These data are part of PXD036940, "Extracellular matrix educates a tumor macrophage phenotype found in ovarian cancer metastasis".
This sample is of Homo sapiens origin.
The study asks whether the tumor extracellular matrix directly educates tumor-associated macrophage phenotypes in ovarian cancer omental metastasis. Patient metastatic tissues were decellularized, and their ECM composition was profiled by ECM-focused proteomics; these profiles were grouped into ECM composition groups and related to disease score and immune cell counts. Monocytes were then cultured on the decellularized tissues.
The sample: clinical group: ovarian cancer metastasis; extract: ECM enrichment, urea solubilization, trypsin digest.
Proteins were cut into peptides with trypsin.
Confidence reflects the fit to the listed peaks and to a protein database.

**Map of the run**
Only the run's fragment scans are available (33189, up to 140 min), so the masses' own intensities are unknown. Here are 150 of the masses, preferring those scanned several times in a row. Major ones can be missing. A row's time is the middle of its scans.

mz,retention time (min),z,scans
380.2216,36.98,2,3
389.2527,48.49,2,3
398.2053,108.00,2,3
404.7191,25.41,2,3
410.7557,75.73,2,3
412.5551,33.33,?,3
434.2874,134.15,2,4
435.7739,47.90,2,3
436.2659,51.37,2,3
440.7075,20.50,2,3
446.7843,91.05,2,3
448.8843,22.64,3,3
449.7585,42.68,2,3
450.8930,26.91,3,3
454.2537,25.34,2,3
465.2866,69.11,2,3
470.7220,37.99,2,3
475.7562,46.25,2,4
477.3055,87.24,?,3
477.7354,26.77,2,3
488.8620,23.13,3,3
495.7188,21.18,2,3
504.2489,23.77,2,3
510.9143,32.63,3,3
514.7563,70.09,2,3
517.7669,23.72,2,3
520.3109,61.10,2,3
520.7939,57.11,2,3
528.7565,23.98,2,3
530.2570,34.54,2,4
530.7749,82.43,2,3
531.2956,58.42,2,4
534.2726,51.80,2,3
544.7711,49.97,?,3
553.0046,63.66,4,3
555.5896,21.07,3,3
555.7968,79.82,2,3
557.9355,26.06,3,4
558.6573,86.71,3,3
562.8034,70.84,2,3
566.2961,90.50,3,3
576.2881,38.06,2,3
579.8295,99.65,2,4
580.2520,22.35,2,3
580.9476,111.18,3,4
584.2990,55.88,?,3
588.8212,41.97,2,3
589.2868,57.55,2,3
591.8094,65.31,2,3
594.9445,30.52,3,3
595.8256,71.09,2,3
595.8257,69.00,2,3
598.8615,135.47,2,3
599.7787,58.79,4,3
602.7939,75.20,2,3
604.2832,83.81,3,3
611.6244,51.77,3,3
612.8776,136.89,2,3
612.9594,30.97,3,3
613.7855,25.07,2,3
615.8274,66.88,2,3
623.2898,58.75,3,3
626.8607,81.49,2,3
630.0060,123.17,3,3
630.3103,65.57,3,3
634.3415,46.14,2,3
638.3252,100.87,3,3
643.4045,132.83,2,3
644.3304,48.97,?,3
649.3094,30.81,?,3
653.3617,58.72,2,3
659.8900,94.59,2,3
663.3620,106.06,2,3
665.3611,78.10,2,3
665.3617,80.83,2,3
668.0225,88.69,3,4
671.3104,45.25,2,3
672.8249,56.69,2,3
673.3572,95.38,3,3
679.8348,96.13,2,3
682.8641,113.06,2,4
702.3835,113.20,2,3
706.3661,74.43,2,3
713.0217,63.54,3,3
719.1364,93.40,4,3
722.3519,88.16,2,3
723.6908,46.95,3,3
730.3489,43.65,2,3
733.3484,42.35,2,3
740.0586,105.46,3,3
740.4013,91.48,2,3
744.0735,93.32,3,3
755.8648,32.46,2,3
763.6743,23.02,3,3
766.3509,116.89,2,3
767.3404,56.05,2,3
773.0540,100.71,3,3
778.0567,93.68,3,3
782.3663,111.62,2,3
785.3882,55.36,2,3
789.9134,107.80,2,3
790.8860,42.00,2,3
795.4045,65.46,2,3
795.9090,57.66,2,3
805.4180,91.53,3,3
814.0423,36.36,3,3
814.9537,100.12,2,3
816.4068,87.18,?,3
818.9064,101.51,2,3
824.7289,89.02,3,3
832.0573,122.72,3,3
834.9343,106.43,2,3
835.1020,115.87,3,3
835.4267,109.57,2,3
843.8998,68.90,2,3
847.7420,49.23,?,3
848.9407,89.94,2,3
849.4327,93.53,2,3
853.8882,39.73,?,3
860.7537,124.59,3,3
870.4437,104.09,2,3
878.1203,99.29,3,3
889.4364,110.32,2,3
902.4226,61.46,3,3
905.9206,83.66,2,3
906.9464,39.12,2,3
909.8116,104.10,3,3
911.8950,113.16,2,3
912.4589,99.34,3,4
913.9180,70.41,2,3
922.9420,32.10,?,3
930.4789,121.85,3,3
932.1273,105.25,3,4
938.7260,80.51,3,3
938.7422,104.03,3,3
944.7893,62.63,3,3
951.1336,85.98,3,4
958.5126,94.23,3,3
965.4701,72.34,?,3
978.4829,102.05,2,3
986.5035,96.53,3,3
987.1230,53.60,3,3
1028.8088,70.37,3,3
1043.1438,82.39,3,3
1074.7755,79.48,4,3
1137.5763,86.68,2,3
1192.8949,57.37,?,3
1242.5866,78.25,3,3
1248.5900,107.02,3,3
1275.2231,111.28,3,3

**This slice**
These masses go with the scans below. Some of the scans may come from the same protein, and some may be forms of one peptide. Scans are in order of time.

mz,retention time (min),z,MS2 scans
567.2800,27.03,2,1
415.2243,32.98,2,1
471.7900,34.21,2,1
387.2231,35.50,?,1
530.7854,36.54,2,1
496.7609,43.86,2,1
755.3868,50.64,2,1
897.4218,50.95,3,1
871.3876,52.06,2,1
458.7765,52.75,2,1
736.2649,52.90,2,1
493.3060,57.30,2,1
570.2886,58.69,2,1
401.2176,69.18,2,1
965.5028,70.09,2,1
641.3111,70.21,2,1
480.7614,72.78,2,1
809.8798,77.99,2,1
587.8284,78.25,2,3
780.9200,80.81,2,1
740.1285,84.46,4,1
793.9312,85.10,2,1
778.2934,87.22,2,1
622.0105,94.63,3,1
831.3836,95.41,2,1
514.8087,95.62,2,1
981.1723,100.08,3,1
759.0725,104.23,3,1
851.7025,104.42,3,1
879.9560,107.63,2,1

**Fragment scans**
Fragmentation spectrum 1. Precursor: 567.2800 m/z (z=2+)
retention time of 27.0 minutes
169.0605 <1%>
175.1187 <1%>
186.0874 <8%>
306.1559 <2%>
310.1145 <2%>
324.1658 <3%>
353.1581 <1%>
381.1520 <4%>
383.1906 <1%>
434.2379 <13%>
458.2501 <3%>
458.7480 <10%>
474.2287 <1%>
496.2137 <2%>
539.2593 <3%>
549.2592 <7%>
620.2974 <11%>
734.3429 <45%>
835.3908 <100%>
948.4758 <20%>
ID: ANITNADSATR
Est. probability: 99%
Peak identities:
- 169.0605: b2-NH3
- 175.1187: y1
- 186.0874: b2
- 383.1906: b4-NH3
- 434.2379: y4
- 549.2592: y5
- 620.2974: y6
- 734.3429: y7
- 835.3908: y8
- 948.4758: y9

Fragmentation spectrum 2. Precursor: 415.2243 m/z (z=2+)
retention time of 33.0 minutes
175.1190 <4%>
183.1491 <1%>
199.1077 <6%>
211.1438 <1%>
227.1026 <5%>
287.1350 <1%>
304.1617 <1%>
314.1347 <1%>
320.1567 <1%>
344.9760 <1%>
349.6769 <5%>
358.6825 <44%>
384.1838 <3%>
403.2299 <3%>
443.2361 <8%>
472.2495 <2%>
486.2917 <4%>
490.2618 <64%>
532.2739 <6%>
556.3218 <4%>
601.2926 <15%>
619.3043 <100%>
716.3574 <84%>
ID: LPESVER
Est. probability: 99%
Peak identities:
- 175.1190: y1
- 183.1491: a2
- 199.1077: internal PE-CO
- 211.1438: b2
- 227.1026: internal PE
- 287.1350: y2-NH3
- 304.1617: y2
- 314.1347: internal PES
- 349.6769: y6-H2O++
- 358.6825: y6++
- 403.2299: y3
- 472.2495: y4-H2O
- 490.2618: y4
- 601.2926: y5-H2O
- 619.3043: y5
- 716.3574: y6

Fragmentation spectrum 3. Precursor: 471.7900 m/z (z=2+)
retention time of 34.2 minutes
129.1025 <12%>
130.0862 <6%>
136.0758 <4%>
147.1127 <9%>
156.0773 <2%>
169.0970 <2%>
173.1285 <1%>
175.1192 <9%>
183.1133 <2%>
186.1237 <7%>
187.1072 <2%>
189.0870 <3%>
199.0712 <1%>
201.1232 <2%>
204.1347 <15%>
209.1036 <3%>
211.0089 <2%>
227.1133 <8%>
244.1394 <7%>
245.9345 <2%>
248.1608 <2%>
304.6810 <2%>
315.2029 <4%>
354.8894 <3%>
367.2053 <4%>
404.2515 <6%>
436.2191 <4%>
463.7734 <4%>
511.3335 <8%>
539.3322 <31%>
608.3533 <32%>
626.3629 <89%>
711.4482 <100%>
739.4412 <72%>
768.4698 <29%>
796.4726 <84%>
ID: SRPVVSLGK
Est. probability: 99%
Peak identities:
- 129.1025: y1-H2O
- 130.0862: y1-NH3
- 147.1127: y1
- 173.1285: internal SL-CO
- 183.1133: internal SL-H2O
- 186.1237: y2-H2O
- 187.1072: y2-NH3
- 201.1232: internal SL
- 204.1347: y2
- 227.1133: b2-NH3
- 244.1394: b2
- 304.6810: b6-H2O++
- 404.2515: y4
- 511.3335: a5
- 539.3322: b5
- 608.3533: b6-H2O
- 626.3629: b6
- 711.4482: a7
- 739.4412: b7
- 768.4698: a8
- 796.4726: b8

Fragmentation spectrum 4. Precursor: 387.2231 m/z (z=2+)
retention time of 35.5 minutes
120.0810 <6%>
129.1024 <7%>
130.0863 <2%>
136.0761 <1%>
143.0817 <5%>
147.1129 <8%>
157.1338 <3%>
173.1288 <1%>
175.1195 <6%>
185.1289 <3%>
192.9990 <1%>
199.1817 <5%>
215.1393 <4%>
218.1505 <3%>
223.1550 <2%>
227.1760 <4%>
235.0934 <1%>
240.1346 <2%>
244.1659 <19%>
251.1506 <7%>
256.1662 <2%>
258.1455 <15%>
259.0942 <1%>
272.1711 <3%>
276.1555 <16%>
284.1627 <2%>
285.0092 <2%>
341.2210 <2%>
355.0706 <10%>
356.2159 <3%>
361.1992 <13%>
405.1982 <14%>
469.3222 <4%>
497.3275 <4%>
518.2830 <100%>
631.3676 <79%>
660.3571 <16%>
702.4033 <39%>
ID: AAILEEK
Est. probability: 99%
Peak identities:
- 129.1024: y1-H2O
- 130.0863: y1-NH3
- 143.0817: b2
- 147.1129: y1
- 157.1338: internal AI-CO
- 185.1289: internal AI
- 199.1817: internal IL-CO
- 227.1760: internal IL
- 256.1662: b3
- 258.1455: y2-H2O
- 259.0942: internal EE
- 276.1555: y2
- 356.2159: internal ILE
- 405.1982: y3
- 518.2830: y4
- 631.3676: y5
- 702.4033: y6

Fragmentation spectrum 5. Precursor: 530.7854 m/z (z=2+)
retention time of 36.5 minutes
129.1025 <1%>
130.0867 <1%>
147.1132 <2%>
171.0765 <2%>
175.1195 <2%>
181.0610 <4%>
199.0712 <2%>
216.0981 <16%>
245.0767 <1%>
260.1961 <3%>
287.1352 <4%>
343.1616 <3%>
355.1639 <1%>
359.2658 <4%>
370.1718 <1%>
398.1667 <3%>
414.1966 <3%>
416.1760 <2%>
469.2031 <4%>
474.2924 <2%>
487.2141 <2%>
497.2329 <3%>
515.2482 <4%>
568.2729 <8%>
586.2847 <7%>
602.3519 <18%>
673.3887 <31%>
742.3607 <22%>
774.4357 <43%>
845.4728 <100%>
ID: SQATAAGDVIK
Est. probability: 99%
Peak identities:
- 129.1025: y1-H2O
- 130.0867: y1-NH3
- 147.1132: y1
- 199.0712: b2-NH3
- 216.0981: b2
- 260.1961: y2
- 287.1352: b3
- 343.1616: internal AGDV
- 359.2658: y3
- 370.1718: b4-H2O
- 474.2924: y4
- 602.3519: y6
- 673.3887: y7
- 774.4357: y8
- 845.4728: y9

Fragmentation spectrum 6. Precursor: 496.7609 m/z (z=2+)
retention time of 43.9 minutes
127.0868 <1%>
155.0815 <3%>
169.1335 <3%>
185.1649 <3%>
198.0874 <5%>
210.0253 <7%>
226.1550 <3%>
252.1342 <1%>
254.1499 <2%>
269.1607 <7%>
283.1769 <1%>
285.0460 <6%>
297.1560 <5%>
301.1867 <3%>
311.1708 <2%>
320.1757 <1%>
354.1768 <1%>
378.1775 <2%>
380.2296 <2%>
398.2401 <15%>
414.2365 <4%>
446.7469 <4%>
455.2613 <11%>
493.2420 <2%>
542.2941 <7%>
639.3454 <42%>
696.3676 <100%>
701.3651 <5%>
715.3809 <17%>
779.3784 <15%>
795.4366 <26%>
ID: [+43.0058]-GPVGPSGPPGK
Est. probability: 85%
Peak identities:
- 127.0868: internal GP-CO
- 155.0815: internal GP
- 198.0874: b2
- 252.1342: internal GPP
- 254.1499: internal PVG
- 269.1607: a3
- 283.1769: y3-H2O
- 297.1560: b3
- 301.1867: y3
- 311.1708: y7-H2O++
- 320.1757: y7++
- 354.1768: b4
- 380.2296: y4-H2O
- 398.2401: y4
- 446.7469: y10++
- 455.2613: y5
- 493.2420: internal PSGPPG
- 542.2941: y6
- 639.3454: y7
- 696.3676: y8
- 795.4366: y9

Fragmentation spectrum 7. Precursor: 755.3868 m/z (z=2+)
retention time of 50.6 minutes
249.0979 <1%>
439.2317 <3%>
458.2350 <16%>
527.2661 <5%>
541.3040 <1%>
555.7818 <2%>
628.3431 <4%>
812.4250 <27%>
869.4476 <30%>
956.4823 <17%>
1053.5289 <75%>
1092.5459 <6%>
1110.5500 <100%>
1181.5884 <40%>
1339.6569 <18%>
ID: AVGTAGPSGPSGLPGER
Est. probability: 99%
Peak identities:
- 439.2317: b6-H2O
- 458.2350: y4
- 527.2661: y11++
- 555.7818: y12++
- 628.3431: y6
- 812.4250: y8
- 869.4476: y9
- 956.4823: y10
- 1053.5289: y11
- 1092.5459: y12-H2O
- 1110.5500: y12
- 1181.5884: y13
- 1339.6569: y15

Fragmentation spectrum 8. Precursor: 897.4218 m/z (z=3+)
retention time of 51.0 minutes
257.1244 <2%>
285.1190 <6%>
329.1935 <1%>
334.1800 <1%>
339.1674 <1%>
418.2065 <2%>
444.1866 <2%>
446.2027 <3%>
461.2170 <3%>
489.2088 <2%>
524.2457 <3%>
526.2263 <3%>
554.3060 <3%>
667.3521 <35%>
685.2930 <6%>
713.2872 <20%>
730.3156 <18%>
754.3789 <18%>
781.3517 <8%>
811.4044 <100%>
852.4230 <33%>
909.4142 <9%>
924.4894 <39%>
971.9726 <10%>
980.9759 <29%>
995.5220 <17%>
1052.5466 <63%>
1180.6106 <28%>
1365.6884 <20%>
ID: GFP[+15.9949]GNP[+15.9949]GAP[+15.9949]GSP[+15.9949]GPAGQQGAIGSP[+15.9949]GPAGPR
Est. probability: 35%
Peak identities:
- 257.1244: internal QQ
- 285.1190: internal P[+15.9949]GN
- 329.1935: y3
- 334.1800: y7++
- 339.1674: internal P[+15.9949]GPA
- 461.2170: a5
- 489.2088: b5
- 524.2457: internal P[+15.9949]GPAGQ
- 526.2263: internal P[+15.9949]GNP[+15.9949]GA
- 554.3060: y6
- 667.3521: y7
- 713.2872: b8-NH3
- 730.3156: b8
- 754.3789: y8
- 811.4044: y9
- 852.4230: y19++
- 924.4894: y10
- 971.9726: y22-H2O++
- 980.9759: y22++
- 995.5220: y11
- 1052.5466: y12
- 1180.6106: y13
- 1365.6884: y15

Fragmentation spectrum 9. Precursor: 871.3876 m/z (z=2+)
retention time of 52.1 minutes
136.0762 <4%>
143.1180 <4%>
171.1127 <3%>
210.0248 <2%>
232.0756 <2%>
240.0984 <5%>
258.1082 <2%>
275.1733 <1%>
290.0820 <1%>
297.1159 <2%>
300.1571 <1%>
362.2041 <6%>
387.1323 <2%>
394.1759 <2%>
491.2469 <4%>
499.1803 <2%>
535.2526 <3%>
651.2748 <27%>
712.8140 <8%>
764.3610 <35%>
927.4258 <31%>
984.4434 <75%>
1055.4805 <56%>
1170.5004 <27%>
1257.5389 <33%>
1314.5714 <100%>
ID: GIEQGSDAGYLC[+57.0215]ESQK
Est. probability: 99%
Peak identities:
- 136.0762: imm. Y
- 143.1180: a2
- 171.1127: b2
- 240.0984: internal EQ-H2O
- 258.1082: internal EQ
- 275.1733: y2
- 290.0820: internal C[+57.0215]E
- 300.1571: b3
- 362.2041: y3
- 491.2469: y4
- 651.2748: y5
- 712.8140: y13-H2O++
- 764.3610: y6
- 927.4258: y7
- 984.4434: y8
- 1055.4805: y9
- 1170.5004: y10
- 1257.5389: y11
- 1314.5714: y12

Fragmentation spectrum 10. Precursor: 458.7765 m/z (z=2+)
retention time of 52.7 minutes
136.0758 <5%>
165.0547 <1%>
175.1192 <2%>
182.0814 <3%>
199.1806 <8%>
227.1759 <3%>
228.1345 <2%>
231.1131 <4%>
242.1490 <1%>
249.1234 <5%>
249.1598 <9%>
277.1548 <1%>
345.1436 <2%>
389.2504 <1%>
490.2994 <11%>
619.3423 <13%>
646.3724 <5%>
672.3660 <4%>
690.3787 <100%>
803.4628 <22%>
ID: LLAQ[+0.9840]TTLR
Est. probability: 99%
Peak identities:
- 175.1192: y1
- 199.1806: a2
- 227.1759: b2
- 389.2504: y3
- 490.2994: y4
- 619.3423: y5
- 672.3660: y6-H2O
- 690.3787: y6
- 803.4628: y7

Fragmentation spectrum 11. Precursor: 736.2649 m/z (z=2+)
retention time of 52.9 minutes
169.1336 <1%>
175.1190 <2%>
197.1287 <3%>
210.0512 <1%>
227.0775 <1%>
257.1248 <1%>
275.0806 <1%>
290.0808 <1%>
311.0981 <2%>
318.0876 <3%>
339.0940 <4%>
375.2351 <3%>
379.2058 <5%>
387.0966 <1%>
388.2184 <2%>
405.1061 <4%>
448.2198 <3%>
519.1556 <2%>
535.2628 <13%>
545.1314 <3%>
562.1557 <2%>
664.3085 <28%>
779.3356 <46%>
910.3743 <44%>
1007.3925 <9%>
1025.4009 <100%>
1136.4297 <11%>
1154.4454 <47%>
ID: [+43.0058]-NC[+57.0215]EDMDEC[+57.0215]SIR
Est. probability: 85%
Peak identities:
- 175.1190: y1
- 290.0808: internal C[+57.0215]E
- 318.0876: b2
- 375.2351: y3
- 387.0966: internal C[+57.0215]ED-H2O
- 405.1061: internal C[+57.0215]ED
- 535.2628: y4
- 545.1314: b4-NH3
- 562.1557: b4
- 664.3085: y5
- 779.3356: y6
- 910.3743: y7
- 1007.3925: y8-H2O
- 1025.4009: y8
- 1136.4297: y9-H2O
- 1154.4454: y9

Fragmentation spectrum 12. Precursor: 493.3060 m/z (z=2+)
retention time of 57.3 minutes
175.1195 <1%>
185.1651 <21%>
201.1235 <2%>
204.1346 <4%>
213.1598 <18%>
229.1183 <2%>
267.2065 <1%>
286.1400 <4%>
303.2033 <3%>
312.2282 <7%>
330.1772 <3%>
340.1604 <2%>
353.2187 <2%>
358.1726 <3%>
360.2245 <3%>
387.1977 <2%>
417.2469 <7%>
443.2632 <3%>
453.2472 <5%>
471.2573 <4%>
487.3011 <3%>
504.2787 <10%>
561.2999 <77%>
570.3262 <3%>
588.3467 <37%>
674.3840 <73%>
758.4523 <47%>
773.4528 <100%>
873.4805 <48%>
ID: LVVLGSGGVGK
Est. probability: 99%
Peak identities:
- 185.1651: a2
- 204.1346: y2
- 213.1598: b2
- 303.2033: y3
- 312.2282: b3
- 360.2245: y4
- 417.2469: y5
- 504.2787: y6
- 561.2999: y7
- 674.3840: y8
- 773.4528: y9

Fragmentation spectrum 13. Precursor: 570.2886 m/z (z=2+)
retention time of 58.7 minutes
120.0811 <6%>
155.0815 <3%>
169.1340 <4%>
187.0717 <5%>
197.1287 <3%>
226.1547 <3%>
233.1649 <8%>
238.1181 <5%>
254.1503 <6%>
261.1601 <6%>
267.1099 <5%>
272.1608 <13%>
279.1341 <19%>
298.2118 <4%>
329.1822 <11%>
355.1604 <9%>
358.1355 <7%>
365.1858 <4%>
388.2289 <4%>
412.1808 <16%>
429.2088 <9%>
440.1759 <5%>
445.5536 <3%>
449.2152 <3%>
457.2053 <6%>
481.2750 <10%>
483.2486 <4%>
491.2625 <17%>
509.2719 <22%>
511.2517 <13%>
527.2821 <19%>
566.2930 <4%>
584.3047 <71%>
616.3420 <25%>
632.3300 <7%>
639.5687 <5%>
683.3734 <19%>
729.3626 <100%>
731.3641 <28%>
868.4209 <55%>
ID: GENGVVGPTGPVG
Est. probability: 99%
Peak identities:
- 155.0815: internal GP
- 169.1340: internal PV-CO
- 187.0717: b2
- 197.1287: internal PV
- 254.1503: y3-H2O
- 272.1608: y3
- 329.1822: y4
- 358.1355: b4
- 429.2088: a5
- 440.1759: b5-NH3
- 457.2053: b5
- 509.2719: y6-H2O
- 527.2821: y6
- 566.2930: y7-H2O
- 584.3047: y7
- 683.3734: y8
- 868.4209: b10

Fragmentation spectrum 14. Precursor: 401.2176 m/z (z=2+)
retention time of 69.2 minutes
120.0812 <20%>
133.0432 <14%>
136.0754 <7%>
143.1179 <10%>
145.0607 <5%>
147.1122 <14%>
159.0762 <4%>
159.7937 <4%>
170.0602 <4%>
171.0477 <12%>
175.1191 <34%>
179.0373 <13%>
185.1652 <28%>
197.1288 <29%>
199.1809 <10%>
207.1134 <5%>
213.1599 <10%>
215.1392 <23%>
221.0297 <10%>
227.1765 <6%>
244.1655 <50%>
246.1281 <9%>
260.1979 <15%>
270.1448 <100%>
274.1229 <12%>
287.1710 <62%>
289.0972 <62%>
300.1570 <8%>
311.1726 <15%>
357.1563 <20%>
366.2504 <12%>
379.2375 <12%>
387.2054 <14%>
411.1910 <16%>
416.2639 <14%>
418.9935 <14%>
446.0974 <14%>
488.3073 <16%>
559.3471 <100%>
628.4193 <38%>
ID: unassigned

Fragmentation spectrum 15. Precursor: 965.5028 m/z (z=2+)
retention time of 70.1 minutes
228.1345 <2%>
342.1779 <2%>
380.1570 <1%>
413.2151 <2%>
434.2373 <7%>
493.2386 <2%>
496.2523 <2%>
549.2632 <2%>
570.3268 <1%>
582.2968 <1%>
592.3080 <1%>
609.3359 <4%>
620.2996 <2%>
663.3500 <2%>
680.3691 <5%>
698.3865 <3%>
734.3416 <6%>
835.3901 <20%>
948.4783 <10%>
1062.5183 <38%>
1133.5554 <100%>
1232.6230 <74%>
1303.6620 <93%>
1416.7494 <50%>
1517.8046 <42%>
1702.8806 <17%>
Against scan 1, this peptide measures about 796.45 Da heavier. Recurring here: that scan's y4, y5, y6, y7, y8 and y9.
ID: VQNATLAVANITNADSATR
Est. probability: 99%
Peak identities:
- 228.1345: b2
- 342.1779: b3
- 413.2151: b4
- 434.2373: y4
- 496.2523: b5-H2O
- 549.2632: y5
- 609.3359: b6-H2O
- 620.2996: y6
- 680.3691: b7-H2O
- 698.3865: b7
- 734.3416: y7
- 835.3901: y8
- 948.4783: y9
- 1062.5183: y10
- 1133.5554: y11
- 1232.6230: y12
- 1303.6620: y13
- 1416.7494: y14
- 1517.8046: y15
- 1702.8806: y17

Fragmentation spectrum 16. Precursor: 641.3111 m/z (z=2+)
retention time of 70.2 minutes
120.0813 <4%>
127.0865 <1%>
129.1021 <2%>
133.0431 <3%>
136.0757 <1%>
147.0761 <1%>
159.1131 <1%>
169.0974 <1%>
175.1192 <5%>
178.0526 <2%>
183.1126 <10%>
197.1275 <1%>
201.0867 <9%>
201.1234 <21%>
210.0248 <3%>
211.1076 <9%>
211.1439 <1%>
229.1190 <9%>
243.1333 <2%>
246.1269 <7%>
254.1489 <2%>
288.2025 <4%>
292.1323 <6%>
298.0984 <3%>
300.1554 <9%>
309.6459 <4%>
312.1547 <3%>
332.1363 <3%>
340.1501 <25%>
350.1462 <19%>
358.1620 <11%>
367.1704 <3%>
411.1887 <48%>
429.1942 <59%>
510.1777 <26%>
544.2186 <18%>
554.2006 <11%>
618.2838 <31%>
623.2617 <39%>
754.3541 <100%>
ID: EVEAVIPDHC[+57.0215]I
Est. probability: 95%
Peak identities:
- 133.0431: imm. C(cam)
- 201.0867: internal EA
- 201.1234: a2
- 211.1076: b2-H2O
- 211.1439: internal IP
- 229.1190: b2
- 292.1323: y2
- 298.0984: internal HC[+57.0215]
- 300.1554: internal VEA
- 340.1501: b3-H2O
- 350.1462: internal PDH
- 358.1620: b3
- 411.1887: b4-H2O
- 429.1942: b4
- 510.1777: internal PDHC[+57.0215]
- 544.2186: y4
- 623.2617: y5-H2O
- 754.3541: y6

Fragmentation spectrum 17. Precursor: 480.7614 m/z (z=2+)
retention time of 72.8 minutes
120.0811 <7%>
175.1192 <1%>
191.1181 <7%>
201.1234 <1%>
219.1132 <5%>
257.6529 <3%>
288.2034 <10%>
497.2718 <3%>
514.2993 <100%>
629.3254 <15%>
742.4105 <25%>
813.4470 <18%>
ID: FAIDPELR
Est. probability: 99%
Peak identities:
- 120.0811: imm. F
- 175.1192: y1
- 191.1181: a2
- 219.1132: b2
- 257.6529: y4++
- 288.2034: y2
- 497.2718: y4-NH3
- 514.2993: y4
- 629.3254: y5
- 742.4105: y6
- 813.4470: y7

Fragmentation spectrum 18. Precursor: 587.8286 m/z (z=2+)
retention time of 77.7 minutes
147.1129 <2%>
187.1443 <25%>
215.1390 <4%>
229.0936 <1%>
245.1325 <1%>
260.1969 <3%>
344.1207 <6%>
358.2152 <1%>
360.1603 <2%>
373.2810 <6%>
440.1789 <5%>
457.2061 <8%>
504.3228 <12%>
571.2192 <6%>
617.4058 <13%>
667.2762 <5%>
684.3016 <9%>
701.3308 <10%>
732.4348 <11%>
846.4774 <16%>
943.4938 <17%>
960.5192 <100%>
ID: TLNNDIMLIK
Est. probability: 99%
Peak identities:
- 147.1129: y1
- 187.1443: a2
- 215.1390: b2
- 229.0936: internal NN
- 245.1325: internal IM
- 260.1969: y2
- 344.1207: internal NND
- 358.2152: internal IML
- 360.1603: internal DIM
- 373.2810: y3
- 457.2061: internal LNND
- 504.3228: y4
- 617.4058: y5
- 732.4348: y6
- 846.4774: y7
- 943.4938: y8-NH3
- 960.5192: y8

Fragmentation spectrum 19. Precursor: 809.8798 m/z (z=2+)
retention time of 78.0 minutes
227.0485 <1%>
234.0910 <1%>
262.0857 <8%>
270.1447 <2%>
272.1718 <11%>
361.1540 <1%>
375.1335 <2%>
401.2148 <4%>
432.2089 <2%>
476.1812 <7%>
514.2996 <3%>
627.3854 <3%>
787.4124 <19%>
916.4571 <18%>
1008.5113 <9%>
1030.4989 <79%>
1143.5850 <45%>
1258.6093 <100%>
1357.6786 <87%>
ID: TC[+57.0215]VDINEC[+57.0215]LLEPR
Est. probability: 99%
Peak identities:
- 234.0910: a2
- 262.0857: b2
- 272.1718: y2
- 361.1540: b3
- 375.1335: internal C[+57.0215]VD
- 401.2148: y3
- 476.1812: b4
- 514.2996: y4
- 627.3854: y5
- 787.4124: y6
- 916.4571: y7
- 1030.4989: y8
- 1143.5850: y9
- 1258.6093: y10
- 1357.6786: y11

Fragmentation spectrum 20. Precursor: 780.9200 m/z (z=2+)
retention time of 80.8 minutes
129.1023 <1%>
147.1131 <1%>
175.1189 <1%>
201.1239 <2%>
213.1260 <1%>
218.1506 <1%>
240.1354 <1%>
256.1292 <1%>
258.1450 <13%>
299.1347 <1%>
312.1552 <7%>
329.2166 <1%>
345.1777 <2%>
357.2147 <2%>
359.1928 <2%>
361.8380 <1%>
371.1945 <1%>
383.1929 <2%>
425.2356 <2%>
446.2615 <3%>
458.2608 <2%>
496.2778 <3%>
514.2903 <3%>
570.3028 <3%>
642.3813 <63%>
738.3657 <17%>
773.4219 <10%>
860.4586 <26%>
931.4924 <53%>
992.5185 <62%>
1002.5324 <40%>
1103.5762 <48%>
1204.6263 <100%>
ID: SGLVTTAASMPVDIAK
Est. probability: 99%
Peak identities:
- 129.1023: y1-H2O
- 147.1131: y1
- 201.1239: y2-NH3
- 218.1506: y2
- 240.1354: b3-H2O
- 258.1450: b3
- 312.1552: internal PVD
- 329.2166: a4
- 345.1777: internal TTAA
- 357.2147: b4
- 446.2615: y4
- 458.2608: b5
- 496.2778: internal PVDIA
- 642.3813: y6
- 773.4219: y7
- 860.4586: y8
- 931.4924: y9
- 1002.5324: y10
- 1103.5762: y11
- 1204.6263: y12

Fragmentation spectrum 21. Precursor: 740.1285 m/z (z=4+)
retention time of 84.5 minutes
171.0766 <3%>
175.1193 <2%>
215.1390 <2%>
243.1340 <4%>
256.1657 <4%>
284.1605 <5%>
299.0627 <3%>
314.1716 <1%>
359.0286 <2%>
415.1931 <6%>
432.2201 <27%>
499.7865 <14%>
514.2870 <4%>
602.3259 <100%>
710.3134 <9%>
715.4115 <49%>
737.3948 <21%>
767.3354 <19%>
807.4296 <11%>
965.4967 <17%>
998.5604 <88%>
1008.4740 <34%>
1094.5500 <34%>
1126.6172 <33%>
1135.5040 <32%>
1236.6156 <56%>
ID: GPSGEAGTAGPP[+15.9949]GTP[+15.9949]GPQGLLGAP[+15.9949]GILGLP[+15.9949]GSR
Est. probability: 35%
Peak identities:
- 171.0766: internal P[+15.9949]G
- 175.1193: y1
- 284.1605: internal P[+15.9949]GI
- 415.1931: y4-NH3
- 432.2201: y4
- 499.7865: y10++
- 602.3259: y6
- 710.3134: b9-H2O
- 715.4115: y7
- 767.3354: b10-H2O
- 998.5604: y10
- 1126.6172: y12
- 1135.5040: b14-H2O

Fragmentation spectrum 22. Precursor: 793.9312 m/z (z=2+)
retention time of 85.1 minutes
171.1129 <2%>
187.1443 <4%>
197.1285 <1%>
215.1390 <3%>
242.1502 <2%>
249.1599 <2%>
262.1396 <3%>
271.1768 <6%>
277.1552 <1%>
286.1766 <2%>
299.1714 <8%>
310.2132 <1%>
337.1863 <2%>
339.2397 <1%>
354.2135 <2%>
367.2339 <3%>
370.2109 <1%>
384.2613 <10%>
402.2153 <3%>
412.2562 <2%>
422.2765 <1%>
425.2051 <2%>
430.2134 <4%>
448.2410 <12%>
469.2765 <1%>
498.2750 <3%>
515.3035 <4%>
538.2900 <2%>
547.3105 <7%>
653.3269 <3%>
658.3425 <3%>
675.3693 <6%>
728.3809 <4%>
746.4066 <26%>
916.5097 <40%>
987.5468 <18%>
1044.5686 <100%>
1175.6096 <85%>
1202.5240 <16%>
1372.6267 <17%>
ID: LGAGLMGAGIAQVSVDK
Est. probability: 99%
Peak identities:
- 171.1129: b2
- 242.1502: b3
- 262.1396: y2
- 271.1768: a4
- 286.1766: internal VSV
- 299.1714: b4
- 370.2109: internal GIAQ
- 384.2613: a5
- 412.2562: b5
- 448.2410: y4
- 547.3105: y5
- 658.3425: y6-NH3
- 675.3693: y6
- 728.3809: b9
- 746.4066: y7
- 916.5097: y9
- 987.5468: y10
- 1044.5686: y11
- 1175.6096: y12

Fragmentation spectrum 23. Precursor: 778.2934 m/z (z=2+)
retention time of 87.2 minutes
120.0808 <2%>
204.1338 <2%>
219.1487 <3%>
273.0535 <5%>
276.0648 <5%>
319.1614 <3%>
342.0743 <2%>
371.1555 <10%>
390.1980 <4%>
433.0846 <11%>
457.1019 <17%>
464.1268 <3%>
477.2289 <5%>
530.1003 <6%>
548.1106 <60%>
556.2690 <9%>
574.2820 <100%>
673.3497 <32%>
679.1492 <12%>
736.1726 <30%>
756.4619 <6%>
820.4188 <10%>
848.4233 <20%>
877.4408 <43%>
ID: C[+39.9949]EC[+57.0215]DMGFVPSADGK
Est. probability: 75%
Peak identities:
- 120.0808: imm. F
- 204.1338: y2
- 273.0535: b2
- 276.0648: internal C[+57.0215]D
- 319.1614: y3
- 371.1555: internal PSAD
- 390.1980: y4
- 433.0846: b3
- 464.1268: internal C[+57.0215]DMG
- 477.2289: y5
- 530.1003: b4-H2O
- 548.1106: b4
- 556.2690: y6-H2O
- 574.2820: y6
- 673.3497: y7
- 679.1492: b5
- 736.1726: b6
- 820.4188: y8
- 877.4408: y9

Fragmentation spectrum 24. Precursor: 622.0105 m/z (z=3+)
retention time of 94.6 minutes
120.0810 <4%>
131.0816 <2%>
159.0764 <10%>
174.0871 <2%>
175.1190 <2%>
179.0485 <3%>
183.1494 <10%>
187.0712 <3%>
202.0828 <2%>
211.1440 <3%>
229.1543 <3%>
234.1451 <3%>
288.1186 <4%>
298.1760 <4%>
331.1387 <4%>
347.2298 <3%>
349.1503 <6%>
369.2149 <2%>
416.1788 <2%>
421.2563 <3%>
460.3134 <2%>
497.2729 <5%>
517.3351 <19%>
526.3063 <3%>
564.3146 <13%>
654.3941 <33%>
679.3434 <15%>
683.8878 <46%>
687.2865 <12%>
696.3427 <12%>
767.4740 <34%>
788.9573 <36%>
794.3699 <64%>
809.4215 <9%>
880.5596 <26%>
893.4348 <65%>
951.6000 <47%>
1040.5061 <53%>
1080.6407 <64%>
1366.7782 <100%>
ID: TGEPISAQEALLHGLLSK
Est. probability: 99%
Peak identities:
- 131.0816: a2
- 159.0764: b2
- 183.1494: internal PI-CO
- 187.0712: internal GE
- 211.1440: internal PI
- 234.1451: y2
- 288.1186: b3
- 298.1760: internal PIS
- 347.2298: y3
- 369.2149: internal PISA
- 416.1788: internal SAQE
- 421.2563: internal LLHG
- 460.3134: y4
- 497.2729: internal PISAQ
- 517.3351: y5
- 526.3063: y15+++
- 654.3941: y6
- 683.8878: y13++
- 767.4740: y7
- 788.9573: y15++
- 880.5596: y8
- 951.6000: y9
- 1080.6407: y10
- 1366.7782: y13

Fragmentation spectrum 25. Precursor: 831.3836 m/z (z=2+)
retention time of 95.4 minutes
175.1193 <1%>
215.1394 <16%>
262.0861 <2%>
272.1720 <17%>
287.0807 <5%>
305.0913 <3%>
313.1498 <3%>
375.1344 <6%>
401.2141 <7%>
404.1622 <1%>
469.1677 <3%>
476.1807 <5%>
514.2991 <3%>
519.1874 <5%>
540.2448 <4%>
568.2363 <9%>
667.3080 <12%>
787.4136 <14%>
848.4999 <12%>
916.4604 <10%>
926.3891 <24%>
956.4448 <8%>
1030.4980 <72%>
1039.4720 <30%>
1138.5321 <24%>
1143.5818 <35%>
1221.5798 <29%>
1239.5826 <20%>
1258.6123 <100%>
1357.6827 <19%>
Compared with scan 19, the neutral mass is about 43.01 Da heavier. Shared peaks include that scan's y3, y4, y6, y7, y8, y9, y10 and y11. Shifted by that mass: scan 19's b2 to 305.0913, b3 to 404.1622, b4 to 519.1874.
ID: [+43.0058]-TC[+57.0215]VDINEC[+57.0215]LLEPR
Est. probability: 85%
Peak identities:
- 175.1193: y1
- 272.1720: y2
- 287.0807: b2-H2O
- 305.0913: b2
- 375.1344: internal C[+57.0215]VD
- 401.2141: y3
- 404.1622: b3
- 514.2991: y4
- 519.1874: b4
- 787.4136: y6
- 916.4604: y7
- 1030.4980: y8
- 1143.5818: y9
- 1258.6123: y10
- 1357.6827: y11

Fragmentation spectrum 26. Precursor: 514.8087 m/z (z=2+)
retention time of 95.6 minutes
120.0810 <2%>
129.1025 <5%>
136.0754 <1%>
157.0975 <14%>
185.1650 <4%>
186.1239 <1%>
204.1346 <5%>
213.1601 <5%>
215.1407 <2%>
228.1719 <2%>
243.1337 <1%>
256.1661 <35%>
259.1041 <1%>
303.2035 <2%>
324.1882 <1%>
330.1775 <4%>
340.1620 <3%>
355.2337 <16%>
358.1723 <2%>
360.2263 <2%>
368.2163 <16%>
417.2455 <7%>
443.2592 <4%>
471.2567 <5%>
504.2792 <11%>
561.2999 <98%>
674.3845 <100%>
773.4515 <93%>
Relative to scan 12, this peptide measures about 43.01 Da heavier. Shared peaks include that scan's y2, y3, y4, y5, y6, y7, y8 and y9. Moved by the same mass: that scan's b2 to 256.1661, b3 to 355.2337.
ID: [+43.0058]-LVVLGSGGVGK
Est. probability: 85%
Peak identities:
- 129.1025: a1
- 157.0975: b1
- 185.1650: internal VL-CO
- 186.1239: y2-H2O
- 204.1346: y2
- 213.1601: internal VL
- 228.1719: a2
- 256.1661: b2
- 259.1041: internal GSGG
- 303.2035: y3
- 355.2337: b3
- 360.2263: y4
- 417.2455: y5
- 504.2792: y6
- 561.2999: y7
- 674.3845: y8
- 773.4515: y9

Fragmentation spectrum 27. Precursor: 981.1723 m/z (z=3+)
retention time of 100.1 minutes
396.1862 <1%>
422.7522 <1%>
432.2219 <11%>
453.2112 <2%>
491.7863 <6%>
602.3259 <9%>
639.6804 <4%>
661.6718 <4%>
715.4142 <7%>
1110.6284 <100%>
ID: GPSGEAGTAGPP[+15.9949]GTP[+15.9949]GPQGLLGAPGILGLP[+15.9949]GSR
Est. probability: 25%
Peak identities:
- 396.1862: internal P[+15.9949]GPQ
- 432.2219: y4
- 453.2112: internal P[+15.9949]GPQG
- 491.7863: y10++
- 602.3259: y6
- 715.4142: y7
- 1110.6284: y12

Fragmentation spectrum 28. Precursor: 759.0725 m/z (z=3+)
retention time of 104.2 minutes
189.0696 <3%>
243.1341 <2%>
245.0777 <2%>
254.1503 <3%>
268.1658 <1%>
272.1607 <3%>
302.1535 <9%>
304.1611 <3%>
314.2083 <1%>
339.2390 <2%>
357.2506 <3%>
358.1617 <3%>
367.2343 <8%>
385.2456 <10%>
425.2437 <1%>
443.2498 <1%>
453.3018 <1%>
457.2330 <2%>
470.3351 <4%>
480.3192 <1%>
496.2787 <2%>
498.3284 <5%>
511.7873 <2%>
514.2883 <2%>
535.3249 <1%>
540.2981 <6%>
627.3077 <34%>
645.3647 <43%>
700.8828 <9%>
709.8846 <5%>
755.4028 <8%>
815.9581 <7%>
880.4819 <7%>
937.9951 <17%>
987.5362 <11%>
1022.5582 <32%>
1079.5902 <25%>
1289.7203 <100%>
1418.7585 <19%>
ID: MGLVDQ[+0.9840]LVEPLGPGLKPPEER
Est. probability: 98%
Peak identities:
- 189.0696: b2
- 243.1341: internal Q[+0.9840]L
- 245.0777: internal DQ[+0.9840]
- 268.1658: internal PLG
- 302.1535: b3
- 304.1611: y2
- 339.2390: internal LKP
- 358.1617: internal DQ[+0.9840]L
- 511.7873: y9++
- 535.3249: internal PLGPGL
- 540.2981: y10++
- 627.3077: y5
- 645.3647: y12++
- 700.8828: y13-H2O++
- 709.8846: y13++
- 755.4028: y6
- 815.9581: y15++
- 880.4819: y16++
- 937.9951: y17++
- 987.5362: y18++
- 1022.5582: y9
- 1079.5902: y10
- 1289.7203: y12
- 1418.7585: y13

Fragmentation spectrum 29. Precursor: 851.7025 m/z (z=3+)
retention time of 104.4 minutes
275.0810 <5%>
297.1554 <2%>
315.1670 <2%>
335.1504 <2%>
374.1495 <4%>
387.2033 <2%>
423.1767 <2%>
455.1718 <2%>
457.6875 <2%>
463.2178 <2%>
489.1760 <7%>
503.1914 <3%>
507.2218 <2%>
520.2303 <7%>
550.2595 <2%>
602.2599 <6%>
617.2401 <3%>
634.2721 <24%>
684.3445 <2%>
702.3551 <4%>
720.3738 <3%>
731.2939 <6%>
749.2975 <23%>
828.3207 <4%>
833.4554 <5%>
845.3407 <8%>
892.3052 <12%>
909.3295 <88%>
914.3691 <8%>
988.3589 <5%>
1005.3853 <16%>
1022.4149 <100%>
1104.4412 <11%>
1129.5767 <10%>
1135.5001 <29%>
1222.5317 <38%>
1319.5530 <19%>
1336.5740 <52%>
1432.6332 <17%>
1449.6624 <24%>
ID: NC[+57.0215]VDINEC[+57.0215]VLNSLLC[+57.0215]DNGQC[+57.0215]R
Est. probability: 99%
Peak identities:
- 275.0810: b2
- 297.1554: internal LNS-H2O
- 315.1670: internal LNS
- 335.1504: y2
- 374.1495: b3
- 387.2033: internal LLC[+57.0215]
- 455.1718: y7++
- 489.1760: b4
- 503.1914: internal NEC[+57.0215]V
- 520.2303: y4
- 602.2599: b5
- 617.2401: y5-NH3
- 634.2721: y5
- 731.2939: y6-H2O
- 749.2975: y6
- 828.3207: b7-NH3
- 845.3407: b7
- 892.3052: y7-NH3
- 909.3295: y7
- 988.3589: b8-NH3
- 1005.3853: b8
- 1022.4149: y8
- 1104.4412: b9
- 1135.5001: y9
- 1222.5317: y10
- 1319.5530: y11-NH3
- 1336.5740: y11
- 1432.6332: y12-NH3
- 1449.6624: y12

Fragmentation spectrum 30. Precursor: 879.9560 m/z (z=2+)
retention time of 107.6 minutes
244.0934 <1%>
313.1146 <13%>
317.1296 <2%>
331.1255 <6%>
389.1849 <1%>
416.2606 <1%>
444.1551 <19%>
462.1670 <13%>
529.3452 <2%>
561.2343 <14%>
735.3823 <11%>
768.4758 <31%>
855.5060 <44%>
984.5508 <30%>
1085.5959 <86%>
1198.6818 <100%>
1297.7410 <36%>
ID: [+43.0058]-EASMVITESPAALQLR
Est. probability: 90%
Peak identities:
- 244.0934: b2
- 313.1146: b3-H2O
- 331.1255: b3
- 389.1849: internal ASMV
- 416.2606: y3
- 444.1551: b4-H2O
- 462.1670: b4
- 529.3452: y4
- 561.2343: b5
- 768.4758: y7
- 855.5060: y8
- 984.5508: y9
- 1085.5959: y10
- 1198.6818: y11
- 1297.7410: y12

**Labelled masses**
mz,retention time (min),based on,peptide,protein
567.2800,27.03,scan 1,ANITNADSATR,STOM
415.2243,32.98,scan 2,LPESVER,FLOT1
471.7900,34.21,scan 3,SRPVVSLGK,ECHDC3
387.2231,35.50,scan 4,AAILEEK,MYH14 (or a close relative)
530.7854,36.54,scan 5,SQATAAGDVIK,UQCRC2
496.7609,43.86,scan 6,[+43.0058]-GPVGPSGPPGK,COL3A1
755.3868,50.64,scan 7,AVGTAGPSGPSGLPGER,COL1A2
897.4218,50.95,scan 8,GFP[+15.9949]GNP[+15.9949]GAP[+15.9949]GSP[+15.9949]GPAGQQGAIGSP[+15.9949]GPAGPR (only a guess),"COL3A1, if the peptide is right"
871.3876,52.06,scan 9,GIEQGSDAGYLC[+57.0215]ESQK,HADHA
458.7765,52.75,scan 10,LLAQ[+0.9840]TTLR,STOM (or a close relative)
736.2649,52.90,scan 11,[+43.0058]-NC[+57.0215]EDMDEC[+57.0215]SIR,FBN1
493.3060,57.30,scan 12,LVVLGSGGVGK,RAP1A (or a close relative)
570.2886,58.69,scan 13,GENGVVGPTGPVG,COL1A2
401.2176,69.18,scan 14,not assigned,-
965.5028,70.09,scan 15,VQNATLAVANITNADSATR,STOM
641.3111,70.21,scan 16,EVEAVIPDHC[+57.0215]I,HADHA
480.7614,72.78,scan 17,FAIDPELR,LIPE
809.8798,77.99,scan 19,TC[+57.0215]VDINEC[+57.0215]LLEPR,FBN1
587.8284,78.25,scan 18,TLNNDIMLIK,"PRSS1 of Bos taurus, a contaminant"
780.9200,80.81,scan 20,SGLVTTAASMPVDIAK,SLC25A11
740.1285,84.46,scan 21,GPSGEAGTAGPP[+15.9949]GTP[+15.9949]GPQGLLGAP[+15.9949]GILGLP[+15.9949]GSR (only a guess),"COL1A2, if the peptide is right"
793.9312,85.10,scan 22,LGAGLMGAGIAQVSVDK,HADHA
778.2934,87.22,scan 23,C[+39.9949]EC[+57.0215]DMGFVPSADGK (uncertain),"FBN1, if the peptide is right"
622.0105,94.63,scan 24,TGEPISAQEALLHGLLSK,ECHDC3
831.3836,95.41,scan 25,[+43.0058]-TC[+57.0215]VDINEC[+57.0215]LLEPR,FBN1
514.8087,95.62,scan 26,[+43.0058]-LVVLGSGGVGK,RAP1A (or a close relative)
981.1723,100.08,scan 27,GPSGEAGTAGPP[+15.9949]GTP[+15.9949]GPQGLLGAPGILGLP[+15.9949]GSR (only a guess),"COL1A2, if the peptide is right"
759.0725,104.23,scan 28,MGLVDQ[+0.9840]LVEPLGPGLKPPEER,HADHA
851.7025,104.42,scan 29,NC[+57.0215]VDINEC[+57.0215]VLNSLLC[+57.0215]DNGQC[+57.0215]R,FBN1
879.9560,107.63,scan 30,[+43.0058]-EASMVITESPAALQLR,STOM

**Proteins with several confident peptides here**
- Scans 1, 10, 15 and 30: 4 peptides of Stomatin (STOM, P27105). These scans cover residues 126-152 and 236-251 of its 288 residues. 1 of the peptides could also come from a close relative.
- Scans 3 and 24: 2 peptides of Enoyl-CoA hydratase domain-containing protein 3, mitochondrial (ECHDC3, Q96DC8). These scans cover residues 205-222 and 244-252 of its 303 residues.
- Scans 7 and 13: 2 peptides of Collagen alpha-2(I) chain (COL1A2, P08123). These scans cover residues 629-645 and 748-760 of its 1366 residues. Scans 21 and 27 may belong here too.
- Scans 9, 16, 22 and 28: 4 peptides of Trifunctional enzyme subunit alpha, mitochondrial (HADHA, P40939). These scans cover residues 215-235, 311-326, 367-383 and 461-471 of its 763 residues.
- Scans 11, 19, 25 and 29: 3 peptides of Fibrillin-1 (FBN1, P35555). These scans cover residues 569-579, 762-782 and 1970-1982 of its 2871 residues. Scan 23 may belong here too.